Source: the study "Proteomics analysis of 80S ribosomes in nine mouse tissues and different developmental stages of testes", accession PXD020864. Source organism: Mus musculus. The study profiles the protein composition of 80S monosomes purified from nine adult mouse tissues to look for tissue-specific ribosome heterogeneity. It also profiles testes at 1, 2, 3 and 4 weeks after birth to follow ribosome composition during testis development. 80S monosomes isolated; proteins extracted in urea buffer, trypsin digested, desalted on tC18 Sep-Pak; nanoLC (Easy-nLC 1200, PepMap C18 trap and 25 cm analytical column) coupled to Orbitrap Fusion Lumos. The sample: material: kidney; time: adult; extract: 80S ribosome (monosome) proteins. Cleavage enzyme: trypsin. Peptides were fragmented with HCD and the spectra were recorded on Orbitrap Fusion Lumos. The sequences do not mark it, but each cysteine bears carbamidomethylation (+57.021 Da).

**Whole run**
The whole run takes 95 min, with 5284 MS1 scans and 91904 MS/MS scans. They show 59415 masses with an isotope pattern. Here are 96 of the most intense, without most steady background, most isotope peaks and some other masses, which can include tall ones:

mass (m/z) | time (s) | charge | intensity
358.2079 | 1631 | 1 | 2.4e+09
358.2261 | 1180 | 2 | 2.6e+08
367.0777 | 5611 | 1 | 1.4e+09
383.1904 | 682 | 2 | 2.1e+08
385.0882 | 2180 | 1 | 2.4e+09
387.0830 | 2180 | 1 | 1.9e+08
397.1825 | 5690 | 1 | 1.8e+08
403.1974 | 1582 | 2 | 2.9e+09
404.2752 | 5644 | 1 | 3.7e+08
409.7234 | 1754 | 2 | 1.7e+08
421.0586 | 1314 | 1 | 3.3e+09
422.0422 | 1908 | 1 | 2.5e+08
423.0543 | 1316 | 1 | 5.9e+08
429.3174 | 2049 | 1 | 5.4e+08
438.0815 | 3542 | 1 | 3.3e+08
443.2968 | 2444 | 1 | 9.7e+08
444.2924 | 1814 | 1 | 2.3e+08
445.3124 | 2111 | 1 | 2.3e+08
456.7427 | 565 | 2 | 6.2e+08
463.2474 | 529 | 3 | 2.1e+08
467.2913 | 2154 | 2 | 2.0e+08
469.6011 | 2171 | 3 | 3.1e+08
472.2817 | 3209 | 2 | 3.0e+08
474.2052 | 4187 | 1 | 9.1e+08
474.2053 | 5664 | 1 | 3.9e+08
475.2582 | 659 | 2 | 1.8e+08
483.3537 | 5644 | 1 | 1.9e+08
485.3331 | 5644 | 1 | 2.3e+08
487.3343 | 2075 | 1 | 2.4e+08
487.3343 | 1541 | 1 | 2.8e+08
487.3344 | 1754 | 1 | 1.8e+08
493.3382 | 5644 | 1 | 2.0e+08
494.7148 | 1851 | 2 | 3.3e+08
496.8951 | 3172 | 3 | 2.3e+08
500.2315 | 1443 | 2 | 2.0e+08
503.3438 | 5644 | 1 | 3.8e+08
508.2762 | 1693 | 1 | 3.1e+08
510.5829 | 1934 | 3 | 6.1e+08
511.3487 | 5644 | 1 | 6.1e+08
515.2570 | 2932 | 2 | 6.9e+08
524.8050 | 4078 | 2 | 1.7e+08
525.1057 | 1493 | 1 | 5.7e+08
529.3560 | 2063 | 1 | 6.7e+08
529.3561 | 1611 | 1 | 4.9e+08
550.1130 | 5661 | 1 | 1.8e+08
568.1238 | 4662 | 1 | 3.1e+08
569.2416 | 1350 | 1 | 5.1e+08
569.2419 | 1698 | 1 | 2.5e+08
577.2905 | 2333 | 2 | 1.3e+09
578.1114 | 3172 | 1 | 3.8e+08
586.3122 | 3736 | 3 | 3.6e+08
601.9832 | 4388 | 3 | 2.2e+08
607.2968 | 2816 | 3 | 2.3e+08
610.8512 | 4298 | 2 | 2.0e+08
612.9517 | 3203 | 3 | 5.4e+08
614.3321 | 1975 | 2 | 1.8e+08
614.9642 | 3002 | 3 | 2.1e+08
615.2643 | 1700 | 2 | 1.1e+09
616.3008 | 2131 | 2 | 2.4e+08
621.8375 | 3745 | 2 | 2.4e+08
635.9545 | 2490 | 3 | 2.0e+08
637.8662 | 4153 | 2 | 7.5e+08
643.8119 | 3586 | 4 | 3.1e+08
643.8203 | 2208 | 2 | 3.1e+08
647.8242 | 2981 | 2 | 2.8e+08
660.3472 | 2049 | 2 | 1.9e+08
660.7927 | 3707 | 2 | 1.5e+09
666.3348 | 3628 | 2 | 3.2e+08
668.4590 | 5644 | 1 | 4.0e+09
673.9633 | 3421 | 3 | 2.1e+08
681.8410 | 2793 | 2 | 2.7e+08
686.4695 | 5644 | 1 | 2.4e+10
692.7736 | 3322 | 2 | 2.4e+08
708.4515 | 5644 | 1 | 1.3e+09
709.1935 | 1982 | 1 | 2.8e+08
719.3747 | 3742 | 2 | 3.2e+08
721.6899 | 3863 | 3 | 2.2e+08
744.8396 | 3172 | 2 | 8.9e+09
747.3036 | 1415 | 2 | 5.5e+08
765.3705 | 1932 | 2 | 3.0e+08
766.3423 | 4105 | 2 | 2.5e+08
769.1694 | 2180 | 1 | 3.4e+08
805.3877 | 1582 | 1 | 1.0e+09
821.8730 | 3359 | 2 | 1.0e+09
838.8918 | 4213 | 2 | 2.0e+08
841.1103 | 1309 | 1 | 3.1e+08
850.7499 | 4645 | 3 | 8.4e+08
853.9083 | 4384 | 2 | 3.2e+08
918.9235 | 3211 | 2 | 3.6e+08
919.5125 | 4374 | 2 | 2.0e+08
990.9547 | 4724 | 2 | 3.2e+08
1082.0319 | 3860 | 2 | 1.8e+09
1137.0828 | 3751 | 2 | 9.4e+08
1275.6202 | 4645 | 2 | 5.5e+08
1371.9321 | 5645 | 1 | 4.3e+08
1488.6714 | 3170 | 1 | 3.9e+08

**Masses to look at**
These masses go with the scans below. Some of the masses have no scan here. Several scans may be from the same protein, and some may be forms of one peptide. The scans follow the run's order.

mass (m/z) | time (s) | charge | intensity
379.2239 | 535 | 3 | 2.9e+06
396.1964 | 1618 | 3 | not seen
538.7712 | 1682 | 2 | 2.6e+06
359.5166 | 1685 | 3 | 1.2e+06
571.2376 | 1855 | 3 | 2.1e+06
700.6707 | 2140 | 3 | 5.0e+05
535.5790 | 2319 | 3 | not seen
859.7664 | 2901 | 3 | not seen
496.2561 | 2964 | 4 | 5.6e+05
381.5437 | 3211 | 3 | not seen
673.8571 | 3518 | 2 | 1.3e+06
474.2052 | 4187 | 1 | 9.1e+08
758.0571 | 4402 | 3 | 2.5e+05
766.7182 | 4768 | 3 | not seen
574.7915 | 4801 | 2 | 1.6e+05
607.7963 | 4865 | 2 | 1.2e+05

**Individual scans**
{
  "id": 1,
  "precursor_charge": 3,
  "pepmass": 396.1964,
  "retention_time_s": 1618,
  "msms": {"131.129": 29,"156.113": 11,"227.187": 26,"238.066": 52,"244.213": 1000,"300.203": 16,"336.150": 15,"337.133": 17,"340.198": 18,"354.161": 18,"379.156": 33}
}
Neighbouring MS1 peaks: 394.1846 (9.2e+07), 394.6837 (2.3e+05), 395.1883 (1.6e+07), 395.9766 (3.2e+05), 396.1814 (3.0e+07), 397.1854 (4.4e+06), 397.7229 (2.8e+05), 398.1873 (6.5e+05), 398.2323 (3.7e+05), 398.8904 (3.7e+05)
Identified fragments: -
First choice: unidentified

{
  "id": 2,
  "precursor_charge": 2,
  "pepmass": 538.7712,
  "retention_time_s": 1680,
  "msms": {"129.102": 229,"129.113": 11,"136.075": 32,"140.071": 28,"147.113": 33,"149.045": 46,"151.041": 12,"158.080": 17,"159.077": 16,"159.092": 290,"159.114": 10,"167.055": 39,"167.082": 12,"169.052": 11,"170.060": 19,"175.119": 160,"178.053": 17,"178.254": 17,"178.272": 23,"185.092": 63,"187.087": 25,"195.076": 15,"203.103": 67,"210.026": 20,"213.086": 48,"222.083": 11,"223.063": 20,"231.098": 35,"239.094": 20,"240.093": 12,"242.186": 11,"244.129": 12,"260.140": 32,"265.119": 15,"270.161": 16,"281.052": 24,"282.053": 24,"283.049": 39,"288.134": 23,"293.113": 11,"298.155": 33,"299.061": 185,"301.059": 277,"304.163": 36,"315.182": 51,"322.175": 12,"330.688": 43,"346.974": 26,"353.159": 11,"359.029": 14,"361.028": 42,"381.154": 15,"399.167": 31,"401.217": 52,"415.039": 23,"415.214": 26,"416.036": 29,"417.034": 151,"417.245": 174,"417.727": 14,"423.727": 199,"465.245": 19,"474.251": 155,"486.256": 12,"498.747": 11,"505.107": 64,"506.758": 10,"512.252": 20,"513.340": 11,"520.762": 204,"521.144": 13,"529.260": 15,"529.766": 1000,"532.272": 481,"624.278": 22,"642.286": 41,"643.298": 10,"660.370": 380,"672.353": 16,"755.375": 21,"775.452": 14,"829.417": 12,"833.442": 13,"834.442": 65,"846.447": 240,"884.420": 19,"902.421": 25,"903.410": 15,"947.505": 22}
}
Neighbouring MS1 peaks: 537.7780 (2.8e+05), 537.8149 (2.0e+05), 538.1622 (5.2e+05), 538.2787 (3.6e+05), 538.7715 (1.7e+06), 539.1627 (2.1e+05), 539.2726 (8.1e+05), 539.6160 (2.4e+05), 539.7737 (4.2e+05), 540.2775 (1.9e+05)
Identified fragments:
| m/z | ion |
|---|---|
| 175.12 | y1 |
| 304.16 | y2 |
| 417.25 | y3 |
| 532.27 | y4 |
| 660.37 | y5 |
| 330.69 | y5^2 |
| 846.45 | y6 |
| 423.73 | y6^2 |
| 474.25 | y7^2 |
| 231.10 | b2 |
| 902.42 | b7 |
| 322.18 | y5-NH3^2 |
| 829.42 | y6-NH3 |
| 415.21 | y6-NH3^2 |
| 465.25 | y7-H2O^2 |
| 213.09 | b2-H2O |
| 399.17 | b3-H2O |
| 642.29 | b5-H2O |
| 755.38 | b6-H2O |
| 884.42 | b7-H2O |
| 203.10 | a2 |
| 529.77 | p-H2O^2 |
| 244.13 | KD internal |
| 260.14 | TW-CO internal |
| 288.13 | TW internal |
| 315.18 | WK internal |
| 486.26 | KDIE internal |
| 129.11 | immonium R |
| 159.09 | immonium W |
First choice: ETWKDIER [0.99]
Source protein: Thiol S-methyltransferase TMT1B (Tmt1b, Q9DD20)

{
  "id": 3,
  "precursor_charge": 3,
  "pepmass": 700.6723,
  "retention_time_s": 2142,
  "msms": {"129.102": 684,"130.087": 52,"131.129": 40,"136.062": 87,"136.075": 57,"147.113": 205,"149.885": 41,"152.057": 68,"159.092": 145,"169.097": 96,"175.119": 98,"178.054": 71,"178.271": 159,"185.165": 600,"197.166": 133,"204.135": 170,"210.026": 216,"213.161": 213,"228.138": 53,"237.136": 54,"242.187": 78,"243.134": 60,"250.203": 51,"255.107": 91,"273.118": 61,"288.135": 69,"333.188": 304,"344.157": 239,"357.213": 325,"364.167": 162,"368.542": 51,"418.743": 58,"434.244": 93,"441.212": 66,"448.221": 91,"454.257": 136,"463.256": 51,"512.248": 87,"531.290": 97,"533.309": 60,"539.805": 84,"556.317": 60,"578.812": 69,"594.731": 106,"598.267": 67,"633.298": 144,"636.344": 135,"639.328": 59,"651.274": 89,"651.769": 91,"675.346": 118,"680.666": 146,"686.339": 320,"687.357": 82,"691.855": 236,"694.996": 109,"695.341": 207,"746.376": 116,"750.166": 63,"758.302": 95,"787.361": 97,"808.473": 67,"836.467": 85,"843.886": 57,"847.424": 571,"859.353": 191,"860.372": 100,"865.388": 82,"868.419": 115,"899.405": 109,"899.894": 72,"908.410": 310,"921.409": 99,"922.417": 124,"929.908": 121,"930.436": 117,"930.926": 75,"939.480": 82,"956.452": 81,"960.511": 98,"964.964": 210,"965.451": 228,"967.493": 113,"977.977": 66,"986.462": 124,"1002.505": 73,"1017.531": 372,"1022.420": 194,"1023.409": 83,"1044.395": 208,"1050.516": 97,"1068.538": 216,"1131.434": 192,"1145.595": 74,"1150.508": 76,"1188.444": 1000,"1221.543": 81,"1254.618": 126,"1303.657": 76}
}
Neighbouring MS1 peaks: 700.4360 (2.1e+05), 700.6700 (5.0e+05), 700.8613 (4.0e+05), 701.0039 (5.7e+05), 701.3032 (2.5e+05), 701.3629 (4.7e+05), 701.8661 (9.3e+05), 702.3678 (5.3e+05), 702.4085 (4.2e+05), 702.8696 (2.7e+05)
Identified fragments:
| m/z | ion |
|---|---|
| 147.11 | y1 |
| 204.14 | y2 |
| 364.17 | y3 |
| 598.27 | y5 |
| 758.30 | y6 |
| 859.35 | y7 |
| 1022.42 | y8 |
| 865.39 | y14^2 |
| 929.91 | y15^2 |
| 986.46 | y16^2 |
| 242.19 | b2 |
| 836.47 | b7 |
| 418.74 | b7^2 |
| 454.26 | b8^2 |
| 539.81 | b9^2 |
| 129.10 | y1-H2O |
| 130.09 | y1-NH3 |
| 921.41 | y15-NH3^2 |
| 531.29 | b9-NH3^2 |
| 808.47 | a7 |
| 695.00 | p-NH3^3 |
| 136.08 | immonium Y |
First choice: KIEISQHAK[Carbamyl]YTCSFCGK [0.80]; alternatively K[Carbamyl]IEISQHAKYTCSFCGK [0.05]; alternatively something unlisted [0.15]
The peaks do not settle the modification site.
Source protein: Large ribosomal subunit protein eL43 (Rpl37a, P61514)

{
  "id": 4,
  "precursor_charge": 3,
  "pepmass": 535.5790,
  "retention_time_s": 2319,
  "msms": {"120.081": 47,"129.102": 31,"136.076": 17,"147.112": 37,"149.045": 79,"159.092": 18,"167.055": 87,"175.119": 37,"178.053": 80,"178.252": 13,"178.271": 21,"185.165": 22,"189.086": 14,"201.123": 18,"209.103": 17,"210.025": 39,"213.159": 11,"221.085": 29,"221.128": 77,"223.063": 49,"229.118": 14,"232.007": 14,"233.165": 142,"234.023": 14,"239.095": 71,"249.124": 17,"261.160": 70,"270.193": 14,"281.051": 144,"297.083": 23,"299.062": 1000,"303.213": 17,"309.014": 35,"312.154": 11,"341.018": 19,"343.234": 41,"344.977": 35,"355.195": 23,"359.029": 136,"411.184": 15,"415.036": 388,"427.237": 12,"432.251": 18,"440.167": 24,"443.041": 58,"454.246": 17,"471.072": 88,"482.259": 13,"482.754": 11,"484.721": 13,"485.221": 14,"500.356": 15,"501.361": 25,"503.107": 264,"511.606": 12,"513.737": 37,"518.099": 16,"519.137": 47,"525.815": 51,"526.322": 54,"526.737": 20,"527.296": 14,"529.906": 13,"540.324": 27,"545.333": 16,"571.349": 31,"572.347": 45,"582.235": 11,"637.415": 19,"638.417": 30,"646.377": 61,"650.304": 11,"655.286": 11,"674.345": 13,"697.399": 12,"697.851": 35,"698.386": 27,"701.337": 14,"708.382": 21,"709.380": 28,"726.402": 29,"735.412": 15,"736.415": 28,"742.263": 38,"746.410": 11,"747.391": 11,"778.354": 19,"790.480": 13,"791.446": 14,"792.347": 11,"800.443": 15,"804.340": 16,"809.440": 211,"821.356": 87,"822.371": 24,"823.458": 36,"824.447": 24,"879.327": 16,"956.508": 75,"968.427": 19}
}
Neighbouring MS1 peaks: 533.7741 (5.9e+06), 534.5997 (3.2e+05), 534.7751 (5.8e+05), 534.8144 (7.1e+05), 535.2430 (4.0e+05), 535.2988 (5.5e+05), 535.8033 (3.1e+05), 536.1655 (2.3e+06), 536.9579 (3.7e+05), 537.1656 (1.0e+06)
Identified fragments:
| m/z | ion |
|---|---|
| 147.11 | y1 |
| 582.24 | y5 |
| 742.26 | y6 |
| 879.33 | y7 |
| 440.17 | y7^2 |
| 427.24 | b4 |
| 540.32 | b5 |
| 726.40 | b6 |
| 129.10 | y1-H2O |
| 708.38 | b6-H2O |
| 709.38 | b6-NH3 |
| 355.20 | b6-NH3^2 |
| 655.29 | b11-H2O^2 |
| 529.91 | p-NH3^3 |
| 159.09 | immonium W |
First choice: [Carbamyl]-RAVGIWHCGSCMK [0.35]; alternatively something unlisted [0.65]
Source protein: Large ribosomal subunit protein eL43 (Rpl37a, P61514), if the peptide is right

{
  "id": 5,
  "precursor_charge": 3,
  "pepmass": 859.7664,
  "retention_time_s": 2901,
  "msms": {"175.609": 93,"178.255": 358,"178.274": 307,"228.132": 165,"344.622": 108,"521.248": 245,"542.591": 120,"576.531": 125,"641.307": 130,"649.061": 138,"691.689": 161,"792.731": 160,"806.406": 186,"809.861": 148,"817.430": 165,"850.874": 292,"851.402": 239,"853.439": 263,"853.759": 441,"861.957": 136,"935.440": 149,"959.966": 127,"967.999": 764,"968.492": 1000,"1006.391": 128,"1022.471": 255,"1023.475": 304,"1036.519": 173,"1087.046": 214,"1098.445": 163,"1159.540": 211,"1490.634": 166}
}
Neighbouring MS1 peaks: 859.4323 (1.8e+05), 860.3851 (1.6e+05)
Identified fragments:
| m/z | ion |
|---|---|
| 853.44 | y9 |
| 861.96 | y17^2 |
| 968.00 | y19^2 |
| 1036.52 | y20^2 |
| 1087.05 | y21^2 |
| 641.31 | b6 |
| 968.49 | b19^2 |
| 959.97 | b19-NH3^2 |
First choice: VTMATHPDGFRLEGPLAAAHSSGPR with an M+2 precursor [0.90]
Source protein: Aspartate dehydrogenase domain-containing protein (Aspdh, Q9DCQ2)

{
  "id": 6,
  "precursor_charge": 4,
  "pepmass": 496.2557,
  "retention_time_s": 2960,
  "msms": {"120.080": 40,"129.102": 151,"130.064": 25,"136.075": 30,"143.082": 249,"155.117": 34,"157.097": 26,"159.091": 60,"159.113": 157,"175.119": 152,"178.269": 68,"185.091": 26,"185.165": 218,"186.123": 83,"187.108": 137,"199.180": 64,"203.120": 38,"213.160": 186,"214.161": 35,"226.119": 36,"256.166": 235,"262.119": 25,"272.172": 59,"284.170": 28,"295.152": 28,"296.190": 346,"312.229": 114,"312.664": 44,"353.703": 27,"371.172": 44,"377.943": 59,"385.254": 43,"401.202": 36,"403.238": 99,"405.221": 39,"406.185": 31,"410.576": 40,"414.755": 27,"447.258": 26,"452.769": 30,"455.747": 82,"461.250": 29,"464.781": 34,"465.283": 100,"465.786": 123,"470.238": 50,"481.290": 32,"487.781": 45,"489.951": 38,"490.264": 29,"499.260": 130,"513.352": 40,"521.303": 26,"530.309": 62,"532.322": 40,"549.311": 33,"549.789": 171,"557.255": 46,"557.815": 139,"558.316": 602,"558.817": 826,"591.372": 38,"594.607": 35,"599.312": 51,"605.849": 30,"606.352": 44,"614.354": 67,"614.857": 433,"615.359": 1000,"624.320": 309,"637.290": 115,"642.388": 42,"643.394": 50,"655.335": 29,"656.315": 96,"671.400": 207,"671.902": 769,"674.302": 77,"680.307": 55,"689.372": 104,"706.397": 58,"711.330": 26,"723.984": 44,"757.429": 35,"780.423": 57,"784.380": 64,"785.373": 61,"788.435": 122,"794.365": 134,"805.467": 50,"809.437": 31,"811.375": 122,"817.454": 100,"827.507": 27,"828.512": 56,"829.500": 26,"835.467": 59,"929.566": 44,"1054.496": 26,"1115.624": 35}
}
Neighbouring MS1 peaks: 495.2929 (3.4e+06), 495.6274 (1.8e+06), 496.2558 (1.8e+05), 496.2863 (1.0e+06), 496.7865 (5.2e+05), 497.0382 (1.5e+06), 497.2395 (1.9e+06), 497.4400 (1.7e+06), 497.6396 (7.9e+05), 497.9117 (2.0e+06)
Identified fragments: -
First choice: no peptide assigned
Some peaks fit a peptide that may have been co-isolated: SVVDLFRR, charge 2, m/z 496.29; its peaks: y1 175.12, b2 187.11, b4 401.20, y4 591.37, y5 706.40, y6 805.47, b7 817.45

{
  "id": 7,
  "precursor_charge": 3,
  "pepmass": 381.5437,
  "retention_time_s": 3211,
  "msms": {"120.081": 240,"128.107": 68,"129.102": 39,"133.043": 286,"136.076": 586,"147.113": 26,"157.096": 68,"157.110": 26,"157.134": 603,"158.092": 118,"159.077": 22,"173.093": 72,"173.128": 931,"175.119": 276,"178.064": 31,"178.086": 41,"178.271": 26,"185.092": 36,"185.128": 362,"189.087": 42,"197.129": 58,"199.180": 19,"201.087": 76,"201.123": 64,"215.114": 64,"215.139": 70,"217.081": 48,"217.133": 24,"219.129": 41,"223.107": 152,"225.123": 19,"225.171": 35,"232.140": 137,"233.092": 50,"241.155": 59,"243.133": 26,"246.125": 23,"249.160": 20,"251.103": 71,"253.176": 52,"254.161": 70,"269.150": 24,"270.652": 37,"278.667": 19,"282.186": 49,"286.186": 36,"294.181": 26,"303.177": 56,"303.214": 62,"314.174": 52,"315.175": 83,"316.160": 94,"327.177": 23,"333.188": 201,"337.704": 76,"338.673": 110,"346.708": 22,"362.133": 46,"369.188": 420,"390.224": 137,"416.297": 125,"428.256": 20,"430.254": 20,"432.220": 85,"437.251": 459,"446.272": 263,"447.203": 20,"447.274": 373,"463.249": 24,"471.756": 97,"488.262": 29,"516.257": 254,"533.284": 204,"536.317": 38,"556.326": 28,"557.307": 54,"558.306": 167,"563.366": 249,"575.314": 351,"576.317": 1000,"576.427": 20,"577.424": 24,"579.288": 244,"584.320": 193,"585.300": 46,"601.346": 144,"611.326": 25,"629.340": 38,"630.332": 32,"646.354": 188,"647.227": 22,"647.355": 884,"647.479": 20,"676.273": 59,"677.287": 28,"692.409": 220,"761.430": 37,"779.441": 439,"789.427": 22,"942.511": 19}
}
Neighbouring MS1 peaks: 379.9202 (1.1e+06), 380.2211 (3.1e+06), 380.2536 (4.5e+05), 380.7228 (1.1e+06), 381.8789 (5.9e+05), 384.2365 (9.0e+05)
Identified fragments:
| m/z | ion |
|---|---|
| 175.12 | y1 |
| 303.21 | y2 |
| 416.30 | y3 |
| 563.37 | y4 |
| 282.19 | y4^2 |
| 692.41 | y5 |
| 346.71 | y5^2 |
| 779.44 | y6 |
| 390.22 | y6^2 |
| 942.51 | y7 |
| 471.76 | y7^2 |
| 201.12 | b2 |
| 157.11 | y1-H2O |
| 158.09 | y1-NH3 |
| 286.19 | y2-NH3 |
| 337.70 | y5-H2O^2 |
| 761.43 | y6-H2O |
| 173.13 | a2 |
| 120.08 | immonium F |
| 136.08 | immonium Y |
First choice: SIYSEFLKR [0.99]
Source protein: 2-aminomuconic semialdehyde dehydrogenase (Aldh8a1, Q8BH00)

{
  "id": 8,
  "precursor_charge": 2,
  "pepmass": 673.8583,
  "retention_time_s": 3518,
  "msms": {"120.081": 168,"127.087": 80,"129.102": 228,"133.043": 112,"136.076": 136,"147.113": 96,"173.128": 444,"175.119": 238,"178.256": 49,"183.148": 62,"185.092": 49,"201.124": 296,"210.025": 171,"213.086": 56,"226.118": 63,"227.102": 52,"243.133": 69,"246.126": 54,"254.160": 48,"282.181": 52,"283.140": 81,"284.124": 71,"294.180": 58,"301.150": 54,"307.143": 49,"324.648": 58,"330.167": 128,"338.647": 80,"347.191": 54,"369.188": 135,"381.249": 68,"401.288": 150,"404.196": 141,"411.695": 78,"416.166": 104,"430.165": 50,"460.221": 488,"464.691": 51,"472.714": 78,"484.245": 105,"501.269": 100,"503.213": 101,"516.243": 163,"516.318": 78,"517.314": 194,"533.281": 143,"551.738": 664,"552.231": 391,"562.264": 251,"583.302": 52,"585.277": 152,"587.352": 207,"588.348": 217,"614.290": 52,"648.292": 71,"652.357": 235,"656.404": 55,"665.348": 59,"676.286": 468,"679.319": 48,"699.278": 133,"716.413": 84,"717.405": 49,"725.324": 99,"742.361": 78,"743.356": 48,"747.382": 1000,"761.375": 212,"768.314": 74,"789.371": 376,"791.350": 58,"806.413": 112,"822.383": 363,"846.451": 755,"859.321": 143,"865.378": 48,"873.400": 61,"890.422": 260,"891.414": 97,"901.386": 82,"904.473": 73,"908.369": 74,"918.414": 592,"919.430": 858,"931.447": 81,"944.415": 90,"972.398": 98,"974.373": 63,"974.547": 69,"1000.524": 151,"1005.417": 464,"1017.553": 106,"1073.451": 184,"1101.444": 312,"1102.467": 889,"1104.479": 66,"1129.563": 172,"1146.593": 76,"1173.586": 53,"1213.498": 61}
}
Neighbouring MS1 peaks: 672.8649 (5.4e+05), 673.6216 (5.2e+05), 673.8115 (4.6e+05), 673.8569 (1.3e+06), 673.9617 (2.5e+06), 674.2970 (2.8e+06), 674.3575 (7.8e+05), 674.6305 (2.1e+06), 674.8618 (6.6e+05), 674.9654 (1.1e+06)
Identified fragments:
| m/z | ion |
|---|---|
| 175.12 | y1 |
| 401.29 | y3 |
| 516.32 | y4 |
| 587.35 | y5 |
| 294.18 | y5^2 |
| 747.38 | y6 |
| 846.45 | y7 |
| 1017.55 | y8 |
| 1146.59 | y9 |
| 201.12 | b2 |
| 330.17 | b3 |
| 501.27 | b4 |
| 1000.52 | y8-NH3 |
| 1129.56 | y9-NH3 |
| 484.25 | b4-NH3 |
| 742.36 | b6-H2O |
| 173.13 | a2 |
| 665.35 | p-NH3^2 |
| 133.04 | immonium C(cam) |
First choice: SLEK[Carbamyl]VCADLIR [0.90]
Source protein: Small ribosomal subunit protein uS10 (Rps20, P60867)

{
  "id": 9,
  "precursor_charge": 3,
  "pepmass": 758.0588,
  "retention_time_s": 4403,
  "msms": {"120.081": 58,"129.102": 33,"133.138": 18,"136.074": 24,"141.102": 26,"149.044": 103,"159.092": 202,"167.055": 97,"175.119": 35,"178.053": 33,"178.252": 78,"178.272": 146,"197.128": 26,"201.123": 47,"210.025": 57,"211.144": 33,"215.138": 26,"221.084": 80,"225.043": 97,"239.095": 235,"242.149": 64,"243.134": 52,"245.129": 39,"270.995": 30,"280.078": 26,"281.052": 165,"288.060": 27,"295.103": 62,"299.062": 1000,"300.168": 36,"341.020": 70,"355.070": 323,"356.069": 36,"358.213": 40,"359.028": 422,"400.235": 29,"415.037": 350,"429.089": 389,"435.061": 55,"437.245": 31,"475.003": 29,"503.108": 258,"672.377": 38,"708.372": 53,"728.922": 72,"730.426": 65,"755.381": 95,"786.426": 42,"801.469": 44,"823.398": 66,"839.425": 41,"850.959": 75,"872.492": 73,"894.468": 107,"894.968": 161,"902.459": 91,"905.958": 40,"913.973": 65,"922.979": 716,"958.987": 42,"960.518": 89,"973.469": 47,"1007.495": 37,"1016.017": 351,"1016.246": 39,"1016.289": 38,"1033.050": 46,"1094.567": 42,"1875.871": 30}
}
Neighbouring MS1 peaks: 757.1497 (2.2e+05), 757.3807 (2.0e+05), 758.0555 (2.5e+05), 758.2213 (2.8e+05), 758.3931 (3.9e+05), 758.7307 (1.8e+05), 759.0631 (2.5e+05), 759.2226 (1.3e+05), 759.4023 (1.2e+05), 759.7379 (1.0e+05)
Identified fragments:
| m/z | ion |
|---|---|
| 175.12 | y1 |
| 730.43 | y7 |
| 801.47 | y8 |
| 872.49 | y9 |
| 672.38 | y13^2 |
| 728.92 | y14^2 |
| 786.43 | y15^2 |
| 850.96 | y16^2 |
| 894.47 | y17^2 |
| 922.98 | y18^2 |
| 1016.02 | y19^2 |
| 242.15 | b3 |
| 358.21 | y3-NH3 |
| 913.97 | y18-H2O^2 |
| 1007.50 | y19-NH3^2 |
| 159.09 | immonium W |
| 894.97 | y17^2+i |
First choice: GALWGSEDISRLDAAGGLQSLR [0.99]
Source protein: Aspartate dehydrogenase domain-containing protein (Aspdh, Q9DCQ2)

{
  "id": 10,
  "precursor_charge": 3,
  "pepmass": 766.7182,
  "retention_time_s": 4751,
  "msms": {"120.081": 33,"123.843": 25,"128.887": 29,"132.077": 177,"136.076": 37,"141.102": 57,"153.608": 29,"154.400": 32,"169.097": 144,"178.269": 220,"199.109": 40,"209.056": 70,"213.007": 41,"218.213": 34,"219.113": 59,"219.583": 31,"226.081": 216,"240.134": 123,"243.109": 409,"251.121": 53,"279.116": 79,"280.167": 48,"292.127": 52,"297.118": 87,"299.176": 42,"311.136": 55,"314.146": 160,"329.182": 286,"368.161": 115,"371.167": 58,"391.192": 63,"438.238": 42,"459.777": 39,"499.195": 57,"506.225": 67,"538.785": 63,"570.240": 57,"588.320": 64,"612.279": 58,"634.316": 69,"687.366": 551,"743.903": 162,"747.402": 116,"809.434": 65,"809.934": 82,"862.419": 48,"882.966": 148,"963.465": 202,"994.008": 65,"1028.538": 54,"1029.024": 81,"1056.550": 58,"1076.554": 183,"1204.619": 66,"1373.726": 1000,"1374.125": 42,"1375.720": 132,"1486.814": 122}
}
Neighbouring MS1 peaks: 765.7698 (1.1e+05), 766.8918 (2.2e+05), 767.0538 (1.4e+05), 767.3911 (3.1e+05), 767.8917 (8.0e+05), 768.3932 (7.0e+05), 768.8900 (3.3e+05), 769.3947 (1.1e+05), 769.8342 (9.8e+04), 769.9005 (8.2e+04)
Identified fragments:
| m/z | ion |
|---|---|
| 391.19 | y3 |
| 506.23 | y4 |
| 634.32 | y5 |
| 747.40 | y6 |
| 862.42 | y7 |
| 963.47 | y8 |
| 1076.55 | y9 |
| 538.79 | y9^2 |
| 588.32 | y10^2 |
| 1373.73 | y12 |
| 687.37 | y12^2 |
| 1486.81 | y13 |
| 743.90 | y13^2 |
| 809.43 | y14^2 |
| 882.97 | y15^2 |
| 1028.54 | y18^2 |
| 243.11 | b2 |
| 314.15 | b3 |
| 371.17 | b4 |
| 226.08 | b2-NH3 |
| 297.12 | b3-NH3 |
| 199.11 | PT internal |
| 251.12 | FM-CO internal |
| 279.12 | FM internal |
| 368.16 | GYF internal |
| 120.08 | immonium F |
| 136.08 | immonium Y |
| 809.93 | y14^2+i |
First choice: NQAGYFMLPTVITDIKDESR [0.99]
Source protein: 2-aminomuconic semialdehyde dehydrogenase (Aldh8a1, Q8BH00)

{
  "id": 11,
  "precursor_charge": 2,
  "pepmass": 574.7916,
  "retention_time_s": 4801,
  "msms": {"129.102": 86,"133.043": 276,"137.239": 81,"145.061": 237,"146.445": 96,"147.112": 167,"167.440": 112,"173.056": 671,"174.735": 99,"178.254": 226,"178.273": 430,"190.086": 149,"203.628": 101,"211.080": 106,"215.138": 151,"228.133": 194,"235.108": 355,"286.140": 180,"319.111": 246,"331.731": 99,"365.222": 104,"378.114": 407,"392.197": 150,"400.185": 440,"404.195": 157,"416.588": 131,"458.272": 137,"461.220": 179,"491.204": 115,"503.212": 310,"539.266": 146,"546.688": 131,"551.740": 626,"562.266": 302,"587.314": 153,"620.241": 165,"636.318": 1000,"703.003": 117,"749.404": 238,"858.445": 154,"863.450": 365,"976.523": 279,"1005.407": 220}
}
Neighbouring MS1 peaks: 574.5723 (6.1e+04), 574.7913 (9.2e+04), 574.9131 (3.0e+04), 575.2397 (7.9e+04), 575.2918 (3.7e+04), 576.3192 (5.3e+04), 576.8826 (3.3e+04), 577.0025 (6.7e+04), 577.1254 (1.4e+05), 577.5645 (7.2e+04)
Identified fragments:
| m/z | ion |
|---|---|
| 147.11 | y1 |
| 392.20 | y4 |
| 539.27 | y5 |
| 636.32 | y6 |
| 749.40 | y7 |
| 863.45 | y8 |
| 976.52 | y9 |
| 173.06 | b1 |
| 286.14 | b2 |
| 400.19 | b3 |
| 129.10 | y1-H2O |
| 145.06 | a1 |
First choice: [Carbamyl]-ELNLPFGGMK [0.90]
Source protein: 2-aminomuconic semialdehyde dehydrogenase (Aldh8a1, Q8BH00)

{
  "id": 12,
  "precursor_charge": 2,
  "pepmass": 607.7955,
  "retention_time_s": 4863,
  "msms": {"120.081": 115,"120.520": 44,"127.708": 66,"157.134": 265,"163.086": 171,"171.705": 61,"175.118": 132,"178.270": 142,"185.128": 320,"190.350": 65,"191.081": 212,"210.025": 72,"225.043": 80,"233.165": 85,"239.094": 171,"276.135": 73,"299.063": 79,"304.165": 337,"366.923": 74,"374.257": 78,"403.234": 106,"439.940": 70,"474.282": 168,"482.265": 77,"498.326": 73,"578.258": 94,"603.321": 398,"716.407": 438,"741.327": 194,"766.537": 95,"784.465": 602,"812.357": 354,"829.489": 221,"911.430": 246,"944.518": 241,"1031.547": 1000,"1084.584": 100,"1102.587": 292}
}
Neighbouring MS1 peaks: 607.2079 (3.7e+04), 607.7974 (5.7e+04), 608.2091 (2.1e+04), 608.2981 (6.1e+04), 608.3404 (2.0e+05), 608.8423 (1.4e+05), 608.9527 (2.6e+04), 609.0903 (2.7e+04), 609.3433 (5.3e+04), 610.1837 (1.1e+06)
Identified fragments:
| m/z | ion |
|---|---|
| 578.26 | y5 |
| 741.33 | y6 |
| 812.36 | y7 |
| 911.43 | y8 |
| 191.08 | b1 |
| 304.17 | b2 |
| 403.23 | b3 |
| 163.09 | a1 |
| 120.08 | immonium F |
First choice: [Carbamyl]-FIVAYGENMK [0.90]
Source protein: Thiol S-methyltransferase TMT1B (Tmt1b, Q9DD20)

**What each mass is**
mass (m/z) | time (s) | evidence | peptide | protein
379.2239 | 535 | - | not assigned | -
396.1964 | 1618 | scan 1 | not assigned | -
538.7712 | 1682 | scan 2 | ETWKDIER | Tmt1b
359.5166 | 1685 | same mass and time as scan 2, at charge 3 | ETWKDIER | Tmt1b
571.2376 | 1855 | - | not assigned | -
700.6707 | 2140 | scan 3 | KIEISQHAK[Carbamyl]YTCSFCGK (site uncertain) | Rpl37a
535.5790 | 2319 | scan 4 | [Carbamyl]-RAVGIWHCGSCMK (only a guess) | Rpl37a, if the peptide is right
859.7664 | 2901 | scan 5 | VTMATHPDGFRLEGPLAAAHSSGPR with an M+2 precursor | Aspdh
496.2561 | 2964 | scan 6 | not assigned | -
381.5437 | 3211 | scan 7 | SIYSEFLKR | Aldh8a1
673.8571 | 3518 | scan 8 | SLEK[Carbamyl]VCADLIR | Rps20
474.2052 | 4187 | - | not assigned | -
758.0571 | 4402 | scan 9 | GALWGSEDISRLDAAGGLQSLR | Aspdh
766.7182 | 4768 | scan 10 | NQAGYFMLPTVITDIKDESR | Aldh8a1
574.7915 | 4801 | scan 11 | [Carbamyl]-ELNLPFGGMK | Aldh8a1
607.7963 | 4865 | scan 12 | [Carbamyl]-FIVAYGENMK | Tmt1b

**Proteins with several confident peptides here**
- Scans 2 and 12: 2 peptides of Thiol S-methyltransferase TMT1B (Tmt1b, Q9DD20). These scans cover residues 122-131 and 207-214 of its 244 residues.
- Scans 5 and 9: 2 peptides of Aspartate dehydrogenase domain-containing protein (Aspdh, Q9DCQ2). These scans cover residues 130-176 of its 287 residues.
- Scans 7, 10 and 11: 3 peptides of 2-aminomuconic semialdehyde dehydrogenase (Aldh8a1, Q8BH00). These scans cover residues 298-306, 367-386 and 452-461 of its 487 residues.